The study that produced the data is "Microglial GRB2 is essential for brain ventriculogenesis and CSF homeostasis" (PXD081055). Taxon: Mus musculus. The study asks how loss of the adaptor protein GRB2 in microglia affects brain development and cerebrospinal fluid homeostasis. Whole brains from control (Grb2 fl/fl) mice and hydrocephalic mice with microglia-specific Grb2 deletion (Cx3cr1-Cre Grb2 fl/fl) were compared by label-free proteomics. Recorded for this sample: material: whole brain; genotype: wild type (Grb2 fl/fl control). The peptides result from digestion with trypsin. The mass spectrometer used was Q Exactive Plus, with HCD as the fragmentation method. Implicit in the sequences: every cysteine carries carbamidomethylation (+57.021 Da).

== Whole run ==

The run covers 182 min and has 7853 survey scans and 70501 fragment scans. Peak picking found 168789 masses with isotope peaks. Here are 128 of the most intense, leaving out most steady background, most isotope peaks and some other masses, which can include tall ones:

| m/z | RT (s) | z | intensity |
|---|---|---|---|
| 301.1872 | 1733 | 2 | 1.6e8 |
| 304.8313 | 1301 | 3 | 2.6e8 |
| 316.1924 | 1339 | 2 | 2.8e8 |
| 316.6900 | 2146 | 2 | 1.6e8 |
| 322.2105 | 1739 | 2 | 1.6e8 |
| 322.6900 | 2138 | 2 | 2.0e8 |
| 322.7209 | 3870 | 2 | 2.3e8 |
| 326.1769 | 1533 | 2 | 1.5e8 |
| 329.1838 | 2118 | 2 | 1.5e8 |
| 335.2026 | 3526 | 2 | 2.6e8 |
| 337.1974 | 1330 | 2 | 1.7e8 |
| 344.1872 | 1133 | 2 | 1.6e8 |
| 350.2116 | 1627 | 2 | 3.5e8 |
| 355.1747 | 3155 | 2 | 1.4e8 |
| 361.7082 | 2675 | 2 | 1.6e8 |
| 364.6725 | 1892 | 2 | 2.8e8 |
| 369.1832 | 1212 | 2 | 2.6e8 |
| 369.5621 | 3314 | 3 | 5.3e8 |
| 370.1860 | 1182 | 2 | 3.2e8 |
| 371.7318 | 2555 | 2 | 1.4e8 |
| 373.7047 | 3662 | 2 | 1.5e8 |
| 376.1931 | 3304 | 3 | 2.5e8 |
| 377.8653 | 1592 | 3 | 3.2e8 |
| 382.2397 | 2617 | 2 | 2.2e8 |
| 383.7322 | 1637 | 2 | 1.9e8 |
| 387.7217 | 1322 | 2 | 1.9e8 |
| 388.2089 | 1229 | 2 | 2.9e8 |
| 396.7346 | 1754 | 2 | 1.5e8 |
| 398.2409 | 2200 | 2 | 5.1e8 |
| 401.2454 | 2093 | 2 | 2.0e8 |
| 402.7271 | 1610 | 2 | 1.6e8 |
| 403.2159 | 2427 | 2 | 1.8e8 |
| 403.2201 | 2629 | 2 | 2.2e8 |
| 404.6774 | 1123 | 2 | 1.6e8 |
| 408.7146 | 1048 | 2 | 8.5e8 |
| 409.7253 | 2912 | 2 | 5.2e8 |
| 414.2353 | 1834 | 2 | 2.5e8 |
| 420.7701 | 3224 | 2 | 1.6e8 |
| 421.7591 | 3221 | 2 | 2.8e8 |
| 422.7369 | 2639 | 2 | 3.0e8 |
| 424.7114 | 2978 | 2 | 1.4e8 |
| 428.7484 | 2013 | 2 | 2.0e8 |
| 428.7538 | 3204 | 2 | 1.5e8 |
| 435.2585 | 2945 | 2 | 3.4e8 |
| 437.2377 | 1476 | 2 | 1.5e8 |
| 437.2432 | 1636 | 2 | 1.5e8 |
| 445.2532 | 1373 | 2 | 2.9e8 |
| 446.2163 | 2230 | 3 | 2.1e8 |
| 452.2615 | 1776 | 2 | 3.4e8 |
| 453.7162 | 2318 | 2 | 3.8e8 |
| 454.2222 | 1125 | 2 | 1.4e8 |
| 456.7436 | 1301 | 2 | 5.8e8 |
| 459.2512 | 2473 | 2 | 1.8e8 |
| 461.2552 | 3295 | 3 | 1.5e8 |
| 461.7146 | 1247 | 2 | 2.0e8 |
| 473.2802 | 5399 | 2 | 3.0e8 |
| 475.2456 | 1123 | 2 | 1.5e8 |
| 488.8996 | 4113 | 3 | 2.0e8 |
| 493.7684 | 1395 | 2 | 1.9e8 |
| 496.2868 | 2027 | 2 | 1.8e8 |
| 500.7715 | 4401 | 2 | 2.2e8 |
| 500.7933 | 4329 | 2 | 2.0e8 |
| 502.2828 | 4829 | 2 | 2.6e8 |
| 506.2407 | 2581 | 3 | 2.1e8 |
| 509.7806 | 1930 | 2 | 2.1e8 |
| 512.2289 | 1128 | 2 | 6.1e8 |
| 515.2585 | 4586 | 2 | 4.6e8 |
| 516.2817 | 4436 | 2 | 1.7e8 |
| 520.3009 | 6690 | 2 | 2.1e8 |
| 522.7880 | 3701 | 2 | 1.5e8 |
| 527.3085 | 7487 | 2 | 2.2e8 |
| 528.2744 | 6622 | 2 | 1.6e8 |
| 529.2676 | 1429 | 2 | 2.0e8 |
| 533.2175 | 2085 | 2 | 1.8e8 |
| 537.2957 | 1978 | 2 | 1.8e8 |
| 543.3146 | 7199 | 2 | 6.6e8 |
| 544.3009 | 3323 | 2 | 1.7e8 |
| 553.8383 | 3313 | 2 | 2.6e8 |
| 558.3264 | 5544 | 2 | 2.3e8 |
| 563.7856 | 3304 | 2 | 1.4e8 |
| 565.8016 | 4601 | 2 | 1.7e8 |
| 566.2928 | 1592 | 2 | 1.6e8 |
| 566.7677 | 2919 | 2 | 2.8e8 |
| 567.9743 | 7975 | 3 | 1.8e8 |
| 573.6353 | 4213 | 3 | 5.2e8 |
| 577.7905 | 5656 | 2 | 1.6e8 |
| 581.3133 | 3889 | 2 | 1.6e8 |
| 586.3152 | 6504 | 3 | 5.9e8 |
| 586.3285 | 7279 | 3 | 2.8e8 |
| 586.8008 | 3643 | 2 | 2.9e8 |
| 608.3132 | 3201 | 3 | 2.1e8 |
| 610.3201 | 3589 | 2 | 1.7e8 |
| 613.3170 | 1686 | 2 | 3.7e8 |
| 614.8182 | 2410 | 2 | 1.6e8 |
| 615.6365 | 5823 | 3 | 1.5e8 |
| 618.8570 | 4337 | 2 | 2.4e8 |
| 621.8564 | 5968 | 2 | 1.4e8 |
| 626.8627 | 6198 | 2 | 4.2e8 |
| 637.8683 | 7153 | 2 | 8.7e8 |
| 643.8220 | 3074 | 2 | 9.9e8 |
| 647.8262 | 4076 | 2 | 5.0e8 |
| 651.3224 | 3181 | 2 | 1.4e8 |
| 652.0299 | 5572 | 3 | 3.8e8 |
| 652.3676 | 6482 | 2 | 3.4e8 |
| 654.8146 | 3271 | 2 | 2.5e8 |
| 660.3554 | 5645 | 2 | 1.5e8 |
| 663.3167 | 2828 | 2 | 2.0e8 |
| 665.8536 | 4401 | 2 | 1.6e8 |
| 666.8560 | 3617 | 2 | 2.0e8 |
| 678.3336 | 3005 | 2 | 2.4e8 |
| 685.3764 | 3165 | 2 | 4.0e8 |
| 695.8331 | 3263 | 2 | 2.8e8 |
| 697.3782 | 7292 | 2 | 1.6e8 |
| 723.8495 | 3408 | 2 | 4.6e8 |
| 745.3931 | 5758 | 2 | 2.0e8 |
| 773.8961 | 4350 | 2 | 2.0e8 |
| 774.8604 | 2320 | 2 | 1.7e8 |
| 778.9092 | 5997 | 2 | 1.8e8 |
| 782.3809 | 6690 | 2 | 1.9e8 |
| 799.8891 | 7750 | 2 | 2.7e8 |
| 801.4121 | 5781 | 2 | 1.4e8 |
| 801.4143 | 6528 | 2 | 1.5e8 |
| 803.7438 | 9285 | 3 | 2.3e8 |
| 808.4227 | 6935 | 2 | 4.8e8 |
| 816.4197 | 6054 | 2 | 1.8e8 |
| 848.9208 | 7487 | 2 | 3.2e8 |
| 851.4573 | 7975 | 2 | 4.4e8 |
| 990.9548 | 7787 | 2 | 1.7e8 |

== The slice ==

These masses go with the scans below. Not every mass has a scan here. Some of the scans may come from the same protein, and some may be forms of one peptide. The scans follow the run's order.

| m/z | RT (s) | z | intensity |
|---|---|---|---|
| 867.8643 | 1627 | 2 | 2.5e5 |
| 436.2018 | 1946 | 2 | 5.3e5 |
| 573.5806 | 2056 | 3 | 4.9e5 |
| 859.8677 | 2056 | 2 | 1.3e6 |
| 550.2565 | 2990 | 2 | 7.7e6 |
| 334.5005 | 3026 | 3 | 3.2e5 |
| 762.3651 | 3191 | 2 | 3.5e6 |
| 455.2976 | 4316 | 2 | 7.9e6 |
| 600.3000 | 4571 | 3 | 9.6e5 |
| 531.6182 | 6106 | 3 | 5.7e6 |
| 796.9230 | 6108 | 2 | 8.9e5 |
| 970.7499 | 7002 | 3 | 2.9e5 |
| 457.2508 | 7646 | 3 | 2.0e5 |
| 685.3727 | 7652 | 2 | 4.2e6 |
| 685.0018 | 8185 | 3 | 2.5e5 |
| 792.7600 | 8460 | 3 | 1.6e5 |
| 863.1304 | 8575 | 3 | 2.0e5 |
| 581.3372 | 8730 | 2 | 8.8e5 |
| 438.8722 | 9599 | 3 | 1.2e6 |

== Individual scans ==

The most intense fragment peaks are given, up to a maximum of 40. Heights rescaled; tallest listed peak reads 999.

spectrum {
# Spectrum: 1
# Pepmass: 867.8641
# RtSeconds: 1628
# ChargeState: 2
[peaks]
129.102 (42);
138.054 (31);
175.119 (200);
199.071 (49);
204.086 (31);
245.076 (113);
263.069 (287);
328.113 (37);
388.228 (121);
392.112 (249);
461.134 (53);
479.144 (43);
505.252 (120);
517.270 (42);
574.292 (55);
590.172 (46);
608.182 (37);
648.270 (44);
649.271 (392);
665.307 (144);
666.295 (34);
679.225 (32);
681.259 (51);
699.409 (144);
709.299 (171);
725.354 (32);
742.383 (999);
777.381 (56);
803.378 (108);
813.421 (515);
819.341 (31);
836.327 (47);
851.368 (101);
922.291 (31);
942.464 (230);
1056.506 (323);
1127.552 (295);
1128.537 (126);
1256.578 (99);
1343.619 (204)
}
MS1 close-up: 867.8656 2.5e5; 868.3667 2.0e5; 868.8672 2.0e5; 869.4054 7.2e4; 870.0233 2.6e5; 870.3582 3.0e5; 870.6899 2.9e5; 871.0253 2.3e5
Best match: M[+15.9949]DESEANEAPAGEAAAR
Assignment confidence: very strong, 99%
From: Oxidation resistance protein 1 (Oxr1, Q4KMM3)
Peak labels: y1 175.119; b2-CH4SO 199.071; int. DE 245.076; b2 263.069; b3-CH4SO 328.113; y4 388.228; b3 392.112; b4-H2O 461.134; b4 479.144; y5 517.270; y6 574.292; b5-H2O 590.172; b5 608.182; b6 679.225; y8-NH3 725.354; y8 742.383; y9 813.421; y10 942.464; y11 1056.506; y12 1127.552; y13 1256.578; y14 1343.619

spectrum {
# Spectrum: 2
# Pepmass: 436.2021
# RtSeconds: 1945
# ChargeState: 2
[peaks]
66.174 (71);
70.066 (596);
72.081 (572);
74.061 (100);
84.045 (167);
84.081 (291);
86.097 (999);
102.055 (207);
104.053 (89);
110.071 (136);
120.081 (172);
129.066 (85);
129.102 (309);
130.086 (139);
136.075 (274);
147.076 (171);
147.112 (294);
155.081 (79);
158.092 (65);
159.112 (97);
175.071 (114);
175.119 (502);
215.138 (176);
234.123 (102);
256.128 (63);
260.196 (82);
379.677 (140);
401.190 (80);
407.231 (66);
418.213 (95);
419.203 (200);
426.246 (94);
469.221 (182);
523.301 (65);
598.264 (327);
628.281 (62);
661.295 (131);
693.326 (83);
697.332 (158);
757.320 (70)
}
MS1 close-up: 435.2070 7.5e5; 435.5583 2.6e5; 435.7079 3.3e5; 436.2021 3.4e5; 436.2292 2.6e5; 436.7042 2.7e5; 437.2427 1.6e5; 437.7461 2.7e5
Best match: SSVEMYR
Assignment confidence: very strong, 98%
From: 1-phosphatidylinositol 4,5-bisphosphate phosphodiesterase beta-1 (Plcb1, Q9Z1B3) (or a close relative)
Peak labels: imm(V) 72.081; imm(E-H2O) 84.045; imm(E) 102.055; imm(M) 104.053; imm(Y) 136.075; a2 147.076; y1-NH3 158.092; b2 175.071; y1 175.119; b3-H2O 256.128; y3 469.221; y4 598.264; y5 697.332

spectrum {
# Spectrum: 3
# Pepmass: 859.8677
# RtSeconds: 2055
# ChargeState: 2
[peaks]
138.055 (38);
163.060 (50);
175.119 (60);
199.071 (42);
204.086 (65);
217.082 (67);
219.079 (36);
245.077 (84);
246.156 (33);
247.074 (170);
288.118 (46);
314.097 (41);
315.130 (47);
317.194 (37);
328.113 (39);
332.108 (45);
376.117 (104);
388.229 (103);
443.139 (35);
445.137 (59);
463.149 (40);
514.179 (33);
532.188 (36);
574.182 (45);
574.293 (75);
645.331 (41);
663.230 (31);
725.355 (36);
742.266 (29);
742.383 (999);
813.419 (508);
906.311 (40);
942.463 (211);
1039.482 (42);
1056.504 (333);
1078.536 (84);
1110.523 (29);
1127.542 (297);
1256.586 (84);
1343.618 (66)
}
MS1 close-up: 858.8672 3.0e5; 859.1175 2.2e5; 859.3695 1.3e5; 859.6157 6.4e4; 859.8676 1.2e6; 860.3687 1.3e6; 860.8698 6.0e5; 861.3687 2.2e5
Against scan 1, the neutral mass is about 15.99 Da lighter. The peaks in common include that scan's y6, y8, y9, y10, y11, y12, y13 and y14. Shifted by that mass: that scan's b2 to 247.074, b3 to 376.117, b4 to 463.149, b6 to 663.230.
Best match: MDESEANEAPAGEAAAR
Assignment confidence: very strong, 99%
From: Oxidation resistance protein 1 (Oxr1, Q4KMM3)
Peak labels: y1 175.119; int. ES-H2O 199.071; int. ES 217.082; a2 219.079; int. DE 245.077; y2 246.156; b2 247.074; int. SEA 288.118; int. DES-H2O 314.097; int. EAN 315.130; y3 317.194; int. DES 332.108; b3 376.117; y4 388.229; b4-H2O 445.137; b4 463.149; b5-H2O 574.182; y6 574.293; y7 645.331; b6 663.230; y8-NH3 725.355; y8 742.383; y9 813.419; b8 906.311; y10 942.463; y11-NH3 1039.482; y11 1056.504; y12-NH3 1110.523; y12 1127.542; y13 1256.586; y14 1343.618

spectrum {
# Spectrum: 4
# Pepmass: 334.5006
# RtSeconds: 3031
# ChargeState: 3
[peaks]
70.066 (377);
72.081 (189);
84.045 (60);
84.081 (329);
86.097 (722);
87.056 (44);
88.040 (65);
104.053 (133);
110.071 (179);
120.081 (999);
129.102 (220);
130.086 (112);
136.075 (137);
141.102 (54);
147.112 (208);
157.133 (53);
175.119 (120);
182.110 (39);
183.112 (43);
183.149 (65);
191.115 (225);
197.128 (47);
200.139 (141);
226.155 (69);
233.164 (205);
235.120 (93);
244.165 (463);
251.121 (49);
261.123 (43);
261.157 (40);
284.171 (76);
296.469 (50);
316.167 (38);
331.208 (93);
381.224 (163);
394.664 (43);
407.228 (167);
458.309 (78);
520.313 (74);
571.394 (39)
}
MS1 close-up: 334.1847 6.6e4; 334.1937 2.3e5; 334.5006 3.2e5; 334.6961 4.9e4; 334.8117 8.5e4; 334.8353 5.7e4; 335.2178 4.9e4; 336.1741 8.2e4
Best match: unidentified

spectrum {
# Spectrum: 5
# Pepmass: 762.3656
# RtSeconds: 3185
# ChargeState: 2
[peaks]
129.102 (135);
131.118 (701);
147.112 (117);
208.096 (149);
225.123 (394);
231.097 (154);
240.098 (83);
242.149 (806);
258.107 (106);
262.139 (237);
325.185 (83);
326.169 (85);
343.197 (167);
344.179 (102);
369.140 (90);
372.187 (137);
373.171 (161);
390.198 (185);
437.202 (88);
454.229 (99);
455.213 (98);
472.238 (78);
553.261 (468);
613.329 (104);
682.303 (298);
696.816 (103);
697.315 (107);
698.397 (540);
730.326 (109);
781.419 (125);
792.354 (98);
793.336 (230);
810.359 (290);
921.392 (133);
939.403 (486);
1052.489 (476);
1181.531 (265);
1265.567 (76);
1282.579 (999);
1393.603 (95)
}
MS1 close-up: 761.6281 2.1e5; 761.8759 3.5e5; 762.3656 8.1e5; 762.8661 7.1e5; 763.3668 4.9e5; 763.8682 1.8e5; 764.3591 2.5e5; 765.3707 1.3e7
Best match: LQTELEQEYQDK
Assignment confidence: very strong, 99%
From: 1-phosphatidylinositol 4,5-bisphosphate phosphodiesterase beta-1 (Plcb1, Q9Z1B3)
Peak labels: y1-H2O 129.102; y1 147.112; b2-NH3 225.123; int. TE 231.097; int. EQ-H2O 240.098; b2 242.149; int. EQ 258.107; y2 262.139; b3-H2O 325.185; b3-NH3 326.169; b3 343.197; int. TEL 344.179; y3-H2O 372.187; y3-NH3 373.171; y3 390.198; b4-H2O 454.229; b4-NH3 455.213; b4 472.238; y4 553.261; y5 682.303; y11-H2O++ 696.816; y11-H2O++ isotope 697.315; y6-H2O 792.354; y6-NH3 793.336; y6 810.359; y7-H2O 921.392; y7 939.403; y8 1052.489; y9 1181.531; y10 1282.579; y11-NH3 1393.603

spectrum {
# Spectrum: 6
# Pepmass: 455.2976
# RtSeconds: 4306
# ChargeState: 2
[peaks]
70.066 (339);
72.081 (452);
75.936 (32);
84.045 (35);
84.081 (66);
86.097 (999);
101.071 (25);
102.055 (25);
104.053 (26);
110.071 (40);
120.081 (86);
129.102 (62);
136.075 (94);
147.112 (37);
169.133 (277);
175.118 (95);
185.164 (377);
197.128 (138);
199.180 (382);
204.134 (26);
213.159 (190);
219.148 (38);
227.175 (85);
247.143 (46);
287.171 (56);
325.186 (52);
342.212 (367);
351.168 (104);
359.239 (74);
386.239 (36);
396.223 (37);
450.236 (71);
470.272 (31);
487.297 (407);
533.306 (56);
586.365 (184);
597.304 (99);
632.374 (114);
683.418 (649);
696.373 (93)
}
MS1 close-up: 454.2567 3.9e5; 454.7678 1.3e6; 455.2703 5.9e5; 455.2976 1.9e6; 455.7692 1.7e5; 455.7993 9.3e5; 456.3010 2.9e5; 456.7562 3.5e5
Best match: ILPVQAIR
Assignment confidence: very strong, 99%
From: 1-phosphatidylinositol 4,5-bisphosphate phosphodiesterase beta-1 (Plcb1, Q9Z1B3)
Peak labels: imm(P) 70.066; imm(V) 72.081; imm(Q-NH3) 84.045; imm(L/I) 86.097; imm(Q) 101.071; int. PV-CO 169.133; y1 175.118; int. PV 197.128; a2 199.180; b2 227.175; int. PVQ 325.186; y6++ 342.212; y3 359.239; int. PVQA 396.223; y4-NH3 470.272; y4 487.297; y5 586.365; y6 683.418

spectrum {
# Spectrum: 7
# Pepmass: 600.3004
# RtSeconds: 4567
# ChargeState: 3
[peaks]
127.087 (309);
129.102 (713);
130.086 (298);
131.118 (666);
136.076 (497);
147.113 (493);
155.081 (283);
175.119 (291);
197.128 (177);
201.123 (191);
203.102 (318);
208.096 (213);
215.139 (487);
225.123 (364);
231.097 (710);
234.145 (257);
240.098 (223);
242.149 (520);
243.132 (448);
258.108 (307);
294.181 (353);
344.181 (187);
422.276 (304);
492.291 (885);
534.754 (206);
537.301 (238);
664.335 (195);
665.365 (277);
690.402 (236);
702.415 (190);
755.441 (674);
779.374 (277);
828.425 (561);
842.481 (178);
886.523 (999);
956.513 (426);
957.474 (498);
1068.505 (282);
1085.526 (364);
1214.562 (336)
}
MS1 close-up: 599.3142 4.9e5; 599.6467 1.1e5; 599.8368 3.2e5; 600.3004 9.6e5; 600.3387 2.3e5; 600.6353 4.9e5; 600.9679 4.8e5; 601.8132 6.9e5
Against scan 5, this peptide measures about 275.16 Da heavier. Shared peaks include that scan's b2 and y1. Shifted by that mass: scan 5's y2 to 537.301 (y4 here), y3 to 665.365 (y5 here), y4 to 828.425 (y6 here), y5 to 957.474 (y7 here), y6 to 1085.526 (y8 here).
Best match: LQTELEQEYQDKFK
Assignment confidence: very strong, 99%
From: 1-phosphatidylinositol 4,5-bisphosphate phosphodiesterase beta-1 (Plcb1, Q9Z1B3)
Peak labels: y1-H2O 129.102; y1-NH3 130.086; imm(Y) 136.076; y1 147.113; b2-NH3 225.123; b2 242.149; y2 294.181; int. TEL 344.181; y3 422.276; y8-NH3++ 534.754; y4 537.301; y10++ 664.335; y5 665.365; y12++ 779.374; y6 828.425; y7 957.474; y8-NH3 1068.505; y8 1085.526; y9 1214.562

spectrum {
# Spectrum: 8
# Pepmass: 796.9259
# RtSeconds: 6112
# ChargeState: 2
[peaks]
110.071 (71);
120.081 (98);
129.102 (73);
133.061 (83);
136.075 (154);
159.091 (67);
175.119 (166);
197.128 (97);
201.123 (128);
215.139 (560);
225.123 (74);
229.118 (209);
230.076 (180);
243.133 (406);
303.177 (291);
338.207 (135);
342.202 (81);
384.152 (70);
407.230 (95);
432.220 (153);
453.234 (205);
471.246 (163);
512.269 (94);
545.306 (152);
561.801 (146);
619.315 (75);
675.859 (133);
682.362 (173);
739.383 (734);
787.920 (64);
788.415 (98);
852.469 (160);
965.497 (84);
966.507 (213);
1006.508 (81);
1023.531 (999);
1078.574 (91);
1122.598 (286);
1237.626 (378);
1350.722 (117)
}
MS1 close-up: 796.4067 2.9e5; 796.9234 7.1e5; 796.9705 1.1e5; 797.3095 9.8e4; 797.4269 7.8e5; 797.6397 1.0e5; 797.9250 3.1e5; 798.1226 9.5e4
Best match: ELLDVGNIGHLEQR
Assignment confidence: very strong, 99%
From: 1-phosphatidylinositol 4,5-bisphosphate phosphodiesterase beta-1 (Plcb1, Q9Z1B3)
Peak labels: imm(H) 110.071; y1 175.119; int. LD-CO 201.123; a2 215.139; b2-H2O 225.123; int. LD 229.118; b2 243.133; y2 303.177; b3-H2O 338.207; int. LLD 342.202; y3 432.220; b4-H2O 453.234; b4 471.246; y9++ 512.269; y4 545.306; y10++ 561.801; y11++ 619.315; y12++ 675.859; y5 682.362; y6 739.383; prec-H2O++ 787.920; prec-NH3++ 788.415; y7 852.469; y8 966.507; y9-NH3 1006.508; y9 1023.531; y10 1122.598; y11 1237.626; y12 1350.722

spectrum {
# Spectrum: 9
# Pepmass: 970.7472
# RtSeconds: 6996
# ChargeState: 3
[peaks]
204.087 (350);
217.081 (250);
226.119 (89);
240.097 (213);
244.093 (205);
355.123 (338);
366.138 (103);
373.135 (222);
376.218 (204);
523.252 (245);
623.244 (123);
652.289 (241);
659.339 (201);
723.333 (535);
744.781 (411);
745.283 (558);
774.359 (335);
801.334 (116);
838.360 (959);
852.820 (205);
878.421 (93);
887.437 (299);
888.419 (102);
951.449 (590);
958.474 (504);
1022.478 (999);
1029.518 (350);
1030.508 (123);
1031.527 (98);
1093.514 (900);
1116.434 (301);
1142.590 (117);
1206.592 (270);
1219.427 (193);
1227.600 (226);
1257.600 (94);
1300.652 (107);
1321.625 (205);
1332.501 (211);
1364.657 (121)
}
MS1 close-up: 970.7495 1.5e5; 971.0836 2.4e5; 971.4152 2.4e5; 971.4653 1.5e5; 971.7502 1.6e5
Best match: SEPSS[+79.9663]PDHGSSAIEQDLAALDAEM[+15.9949]TQK
Assignment confidence: weak, 60%
Lower-ranked matches: SEPS[+79.9663]SPDHGSSAIEQDLAALDAEM[+15.9949]TQK, very weak, 15%; SEPSSPDHGS[+79.9663]SAIEQDLAALDAEM[+15.9949]TQK, very weak, 10%; SEPSSPDHGSS[+79.9663]AIEQDLAALDAEM[+15.9949]TQK, very weak, 5%
The site of the modification is ambiguous.
From: 1-phosphatidylinositol 4,5-bisphosphate phosphodiesterase beta-1 (Plcb1, Q9Z1B3)
Peak labels (best match): b2 217.081; int. QD 244.093; int. EQD-H2O 355.123; int. EQD 373.135; y3 376.218; y4 523.252; y5 652.289; y6 723.333; y7-CH4SO 774.359; y7 838.360; b16++ 852.820; y8 951.449; y9-CH4SO 958.474; y9 1022.478; y10-CH4SO 1029.518; y10 1093.514; y11 1206.592; b12 1219.427; y12 1321.625; b13 1332.501

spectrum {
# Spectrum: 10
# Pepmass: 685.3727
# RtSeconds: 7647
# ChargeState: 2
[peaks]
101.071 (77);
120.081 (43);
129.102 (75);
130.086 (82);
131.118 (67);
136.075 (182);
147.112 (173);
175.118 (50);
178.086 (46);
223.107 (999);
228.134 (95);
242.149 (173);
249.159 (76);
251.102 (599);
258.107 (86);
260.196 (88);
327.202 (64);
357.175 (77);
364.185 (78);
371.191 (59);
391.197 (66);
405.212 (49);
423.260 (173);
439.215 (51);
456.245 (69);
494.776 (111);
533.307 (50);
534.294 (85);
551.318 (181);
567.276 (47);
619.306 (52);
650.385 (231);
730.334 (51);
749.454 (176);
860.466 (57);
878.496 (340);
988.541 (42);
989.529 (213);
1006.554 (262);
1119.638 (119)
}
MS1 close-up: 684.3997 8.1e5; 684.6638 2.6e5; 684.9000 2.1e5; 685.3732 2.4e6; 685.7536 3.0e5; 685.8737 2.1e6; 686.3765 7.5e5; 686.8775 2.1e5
Best match: SYIQEVVQYIK
Assignment confidence: very strong, 99%
From: 1-phosphatidylinositol 4,5-bisphosphate phosphodiesterase beta-1 (Plcb1, Q9Z1B3)
Peak labels: imm(Q) 101.071; y1-H2O 129.102; y1-NH3 130.086; imm(Y) 136.075; y1 147.112; a2 223.107; int. VQ 228.134; int. IQ 242.149; b2 251.102; int. QE 258.107; y2 260.196; int. VVQ 327.202; int. QEV 357.175; b3 364.185; int. IQE 371.191; int. VQY 391.197; int. YIQ 405.212; y3 423.260; int. QEVV 456.245; y8-H2O++ 494.776; y4-H2O 533.307; y4-NH3 534.294; y4 551.318; y5 650.385; y6 749.454; y7 878.496; y8-H2O 988.541; y8-NH3 989.529; y8 1006.554; y9 1119.638

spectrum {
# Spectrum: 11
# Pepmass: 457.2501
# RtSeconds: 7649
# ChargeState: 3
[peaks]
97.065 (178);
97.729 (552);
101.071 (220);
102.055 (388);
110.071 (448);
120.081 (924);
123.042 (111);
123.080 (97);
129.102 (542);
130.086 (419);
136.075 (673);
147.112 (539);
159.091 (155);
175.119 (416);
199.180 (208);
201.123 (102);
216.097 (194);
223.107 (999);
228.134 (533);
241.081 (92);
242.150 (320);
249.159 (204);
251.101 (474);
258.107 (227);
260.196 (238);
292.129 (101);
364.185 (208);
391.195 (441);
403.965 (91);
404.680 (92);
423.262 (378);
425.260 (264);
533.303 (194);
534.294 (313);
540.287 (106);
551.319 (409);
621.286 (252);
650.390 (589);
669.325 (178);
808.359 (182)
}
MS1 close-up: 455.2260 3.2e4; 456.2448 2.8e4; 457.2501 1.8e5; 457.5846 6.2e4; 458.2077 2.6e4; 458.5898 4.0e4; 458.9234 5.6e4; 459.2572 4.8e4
The same neutral mass as scan 10, at another charge and at about the same time. Shared peaks include that scan's b2, b3, y1, y2, y3, y4 and y5.
Best match: SYIQEVVQYIK
Assignment confidence: very strong, 99%
From: 1-phosphatidylinositol 4,5-bisphosphate phosphodiesterase beta-1 (Plcb1, Q9Z1B3)
Peak labels: imm(Q) 101.071; imm(E) 102.055; y1-H2O 129.102; y1-NH3 130.086; imm(Y) 136.075; y1 147.112; a2 223.107; int. VQ 228.134; int. IQ 242.150; b2 251.101; int. QE 258.107; y2 260.196; int. QY 292.129; b3 364.185; int. VQY 391.195; y3 423.262; y4-H2O 533.303; y4-NH3 534.294; y4 551.319; b5 621.286; y5 650.390

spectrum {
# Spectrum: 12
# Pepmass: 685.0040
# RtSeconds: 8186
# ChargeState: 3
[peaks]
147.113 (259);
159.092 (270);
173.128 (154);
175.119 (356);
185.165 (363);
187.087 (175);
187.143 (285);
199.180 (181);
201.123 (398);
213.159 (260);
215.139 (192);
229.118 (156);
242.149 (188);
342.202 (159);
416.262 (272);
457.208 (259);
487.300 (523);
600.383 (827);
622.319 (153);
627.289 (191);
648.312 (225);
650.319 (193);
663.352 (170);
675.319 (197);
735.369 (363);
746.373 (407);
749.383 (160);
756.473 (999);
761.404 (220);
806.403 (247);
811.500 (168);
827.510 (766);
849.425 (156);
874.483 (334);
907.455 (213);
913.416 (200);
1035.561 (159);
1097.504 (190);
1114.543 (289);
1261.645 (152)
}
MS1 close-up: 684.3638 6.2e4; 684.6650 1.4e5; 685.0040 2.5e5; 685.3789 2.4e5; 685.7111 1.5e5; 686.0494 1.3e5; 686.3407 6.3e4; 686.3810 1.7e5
Best match: YPLESGVPLPSPMDLM[+15.9949]YK
Assignment confidence: moderate, 70%
Lower-ranked matches: YPLESGVPLPSPM[+15.9949]DLMYK, very weak, 15%
The site of the modification is ambiguous.
From: 1-phosphatidylinositol 4,5-bisphosphate phosphodiesterase beta-1 (Plcb1, Q9Z1B3)
Peak labels (best match): y1 147.113; y3 457.208; b7 746.373; y7 913.416; b10-H2O 1035.561; y9 1097.504
Probably mixed in: VIESTQGLGNDLAGVLALQR, charge 3, m/z 685.38; its peaks: y1 175.119; b2 213.159; b3 342.202; y3 416.262; y4 487.300; y5 600.383; y7 756.473; y8 827.510; b11 1114.543

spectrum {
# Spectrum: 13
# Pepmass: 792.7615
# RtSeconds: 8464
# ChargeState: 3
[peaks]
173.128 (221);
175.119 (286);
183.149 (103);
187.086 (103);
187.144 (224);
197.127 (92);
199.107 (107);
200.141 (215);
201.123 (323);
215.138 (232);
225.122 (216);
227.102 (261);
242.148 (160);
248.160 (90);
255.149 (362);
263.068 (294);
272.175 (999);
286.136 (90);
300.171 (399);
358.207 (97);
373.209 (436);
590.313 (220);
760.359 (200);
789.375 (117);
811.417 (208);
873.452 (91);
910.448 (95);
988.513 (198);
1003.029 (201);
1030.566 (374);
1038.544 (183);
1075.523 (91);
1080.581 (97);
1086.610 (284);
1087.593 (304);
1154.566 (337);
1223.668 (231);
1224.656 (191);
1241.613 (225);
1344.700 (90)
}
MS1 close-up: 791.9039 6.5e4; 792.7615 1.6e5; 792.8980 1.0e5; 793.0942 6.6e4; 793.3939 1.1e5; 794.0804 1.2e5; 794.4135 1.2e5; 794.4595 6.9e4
Best match: WIAPELVDEVHGNLLVVDQTK via the M+1 peak
Assignment confidence: strong, 90%
From: Serine/threonine-protein kinase LMTK1 (Aatk, Q80YE4)
Peak labels: y2 248.160; a2 272.175; b2 300.171; y3-H2O 358.207; y5 590.313; y18++ 1003.029; y19++ 1038.544; y10 1086.610; y11 1223.668

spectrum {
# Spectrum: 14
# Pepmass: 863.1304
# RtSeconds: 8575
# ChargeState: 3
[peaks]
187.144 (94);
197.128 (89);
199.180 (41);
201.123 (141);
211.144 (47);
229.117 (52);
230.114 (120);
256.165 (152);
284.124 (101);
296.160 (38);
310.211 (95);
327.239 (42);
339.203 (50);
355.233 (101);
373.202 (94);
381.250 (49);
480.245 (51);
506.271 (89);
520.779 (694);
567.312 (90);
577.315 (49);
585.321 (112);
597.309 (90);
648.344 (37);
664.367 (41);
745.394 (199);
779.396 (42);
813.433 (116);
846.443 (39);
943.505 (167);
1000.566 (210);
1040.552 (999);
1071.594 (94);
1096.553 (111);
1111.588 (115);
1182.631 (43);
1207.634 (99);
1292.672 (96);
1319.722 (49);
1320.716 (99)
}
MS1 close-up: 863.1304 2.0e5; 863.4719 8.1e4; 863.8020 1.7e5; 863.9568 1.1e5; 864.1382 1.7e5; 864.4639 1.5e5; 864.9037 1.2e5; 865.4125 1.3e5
Best match: AALVTELDPADPVLAAPPTPAAPFSR
Assignment confidence: very strong, 99%
From: Serine/threonine-protein kinase LMTK1 (Aatk, Q80YE4)
Peak labels: int. PV 197.128; int. VT 201.123; int. LD 229.117; b3 256.165; int. DPA 284.124; int. PPT 296.160; int. PVL 310.211; a4 327.239; b4 355.233; y7++ 373.202; int. PVLA 381.250; int. PADPV 480.245; y4 506.271; y10++ 520.779; b6-H2O 567.312; y5 577.315; b6 585.321; y6 648.344; y7 745.394; b8 813.433; y8 846.443; y9 943.505; y10 1040.552; b11 1096.553; y11 1111.588; y12 1182.631; b13 1292.672

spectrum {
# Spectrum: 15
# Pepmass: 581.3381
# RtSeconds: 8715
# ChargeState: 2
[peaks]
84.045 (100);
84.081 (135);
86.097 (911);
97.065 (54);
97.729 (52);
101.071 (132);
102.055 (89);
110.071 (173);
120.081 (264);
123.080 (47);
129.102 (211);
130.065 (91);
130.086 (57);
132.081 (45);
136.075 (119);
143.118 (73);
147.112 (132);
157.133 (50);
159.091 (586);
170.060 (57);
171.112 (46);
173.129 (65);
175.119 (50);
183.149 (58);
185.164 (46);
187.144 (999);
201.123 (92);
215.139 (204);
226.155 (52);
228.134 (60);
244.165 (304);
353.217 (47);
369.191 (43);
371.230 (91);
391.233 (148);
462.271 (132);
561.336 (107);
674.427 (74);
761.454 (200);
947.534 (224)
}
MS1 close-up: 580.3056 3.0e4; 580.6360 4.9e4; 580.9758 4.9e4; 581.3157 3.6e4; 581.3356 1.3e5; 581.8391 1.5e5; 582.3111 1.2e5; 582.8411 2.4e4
Best match: TLWSLVAFPK
Assignment confidence: very strong, 99%
From: Cullin-5 (Cul5, Q9D5V5)
Peak labels: imm(K-NH3) 84.081; imm(L/I) 86.097; imm(F) 120.081; y1-H2O 129.102; y1-NH3 130.086; int. VA-CO 143.118; y1 147.112; imm(W) 159.091; int. VA 171.112; int. SL-CO 173.129; a2 187.144; int. SL 201.123; b2 215.139; y2-H2O 226.155; y2 244.165; int. SLVA 371.230; y3 391.233; y4 462.271; y5 561.336; y6 674.427; y7 761.454; y8 947.534

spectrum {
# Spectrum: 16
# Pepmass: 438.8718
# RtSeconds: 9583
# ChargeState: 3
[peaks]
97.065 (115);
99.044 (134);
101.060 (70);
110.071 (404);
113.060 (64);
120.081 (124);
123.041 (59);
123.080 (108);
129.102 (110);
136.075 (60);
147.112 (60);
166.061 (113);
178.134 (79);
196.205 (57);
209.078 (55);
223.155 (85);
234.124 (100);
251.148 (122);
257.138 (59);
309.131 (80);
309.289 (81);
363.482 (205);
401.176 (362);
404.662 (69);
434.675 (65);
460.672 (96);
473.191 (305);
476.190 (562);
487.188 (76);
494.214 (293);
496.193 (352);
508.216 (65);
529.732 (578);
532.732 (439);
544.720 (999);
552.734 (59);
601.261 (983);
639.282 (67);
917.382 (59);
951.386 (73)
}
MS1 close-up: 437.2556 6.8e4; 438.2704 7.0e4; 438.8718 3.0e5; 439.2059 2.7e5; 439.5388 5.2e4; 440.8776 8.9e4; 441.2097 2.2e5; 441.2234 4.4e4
Best match: not identified

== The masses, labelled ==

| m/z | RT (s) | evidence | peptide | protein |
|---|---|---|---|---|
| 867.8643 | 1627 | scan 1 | M[+15.9949]DESEANEAPAGEAAAR | Oxr1 |
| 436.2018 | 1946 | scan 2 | SSVEMYR | Plcb1 (or a close relative) |
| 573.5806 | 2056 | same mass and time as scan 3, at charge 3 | MDESEANEAPAGEAAAR | Oxr1 |
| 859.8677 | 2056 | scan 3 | MDESEANEAPAGEAAAR | Oxr1 |
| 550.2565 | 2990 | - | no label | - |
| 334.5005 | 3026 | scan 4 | no label | - |
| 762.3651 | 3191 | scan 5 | LQTELEQEYQDK | Plcb1 |
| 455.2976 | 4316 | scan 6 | ILPVQAIR | Plcb1 |
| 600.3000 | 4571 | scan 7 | LQTELEQEYQDKFK | Plcb1 |
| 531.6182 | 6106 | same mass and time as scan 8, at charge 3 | ELLDVGNIGHLEQR | Plcb1 |
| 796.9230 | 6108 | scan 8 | ELLDVGNIGHLEQR | Plcb1 |
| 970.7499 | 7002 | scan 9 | SEPSS[+79.9663]PDHGSSAIEQDLAALDAEM[+15.9949]TQK (site uncertain) | Plcb1 |
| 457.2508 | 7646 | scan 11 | SYIQEVVQYIK | Plcb1 |
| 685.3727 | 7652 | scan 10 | SYIQEVVQYIK | Plcb1 |
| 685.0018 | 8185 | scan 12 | YPLESGVPLPSPMDLM[+15.9949]YK (site uncertain) | Plcb1 |
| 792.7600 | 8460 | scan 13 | WIAPELVDEVHGNLLVVDQTK via the M+1 peak | Aatk |
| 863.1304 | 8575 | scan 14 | AALVTELDPADPVLAAPPTPAAPFSR | Aatk |
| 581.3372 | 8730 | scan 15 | TLWSLVAFPK | Cul5 |
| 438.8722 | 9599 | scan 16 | no label | - |

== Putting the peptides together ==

- Scans 2, 5, 6, 7, 8, 9, 10, 11 and 12: 8 peptides of 1-phosphatidylinositol 4,5-bisphosphate phosphodiesterase beta-1 (Plcb1, Q9Z1B3). These scans cover residues 88-101, 344-350, 444-461, 761-768, 978-1004, 1101-1111 and 1142-1155 of its 1216 residues. 1 of the peptides could also come from a close relative.
- Scans 13 and 14: 2 peptides of Serine/threonine-protein kinase LMTK1 (Aatk, Q80YE4). These scans cover residues 297-317 and 1302-1327 of its 1365 residues.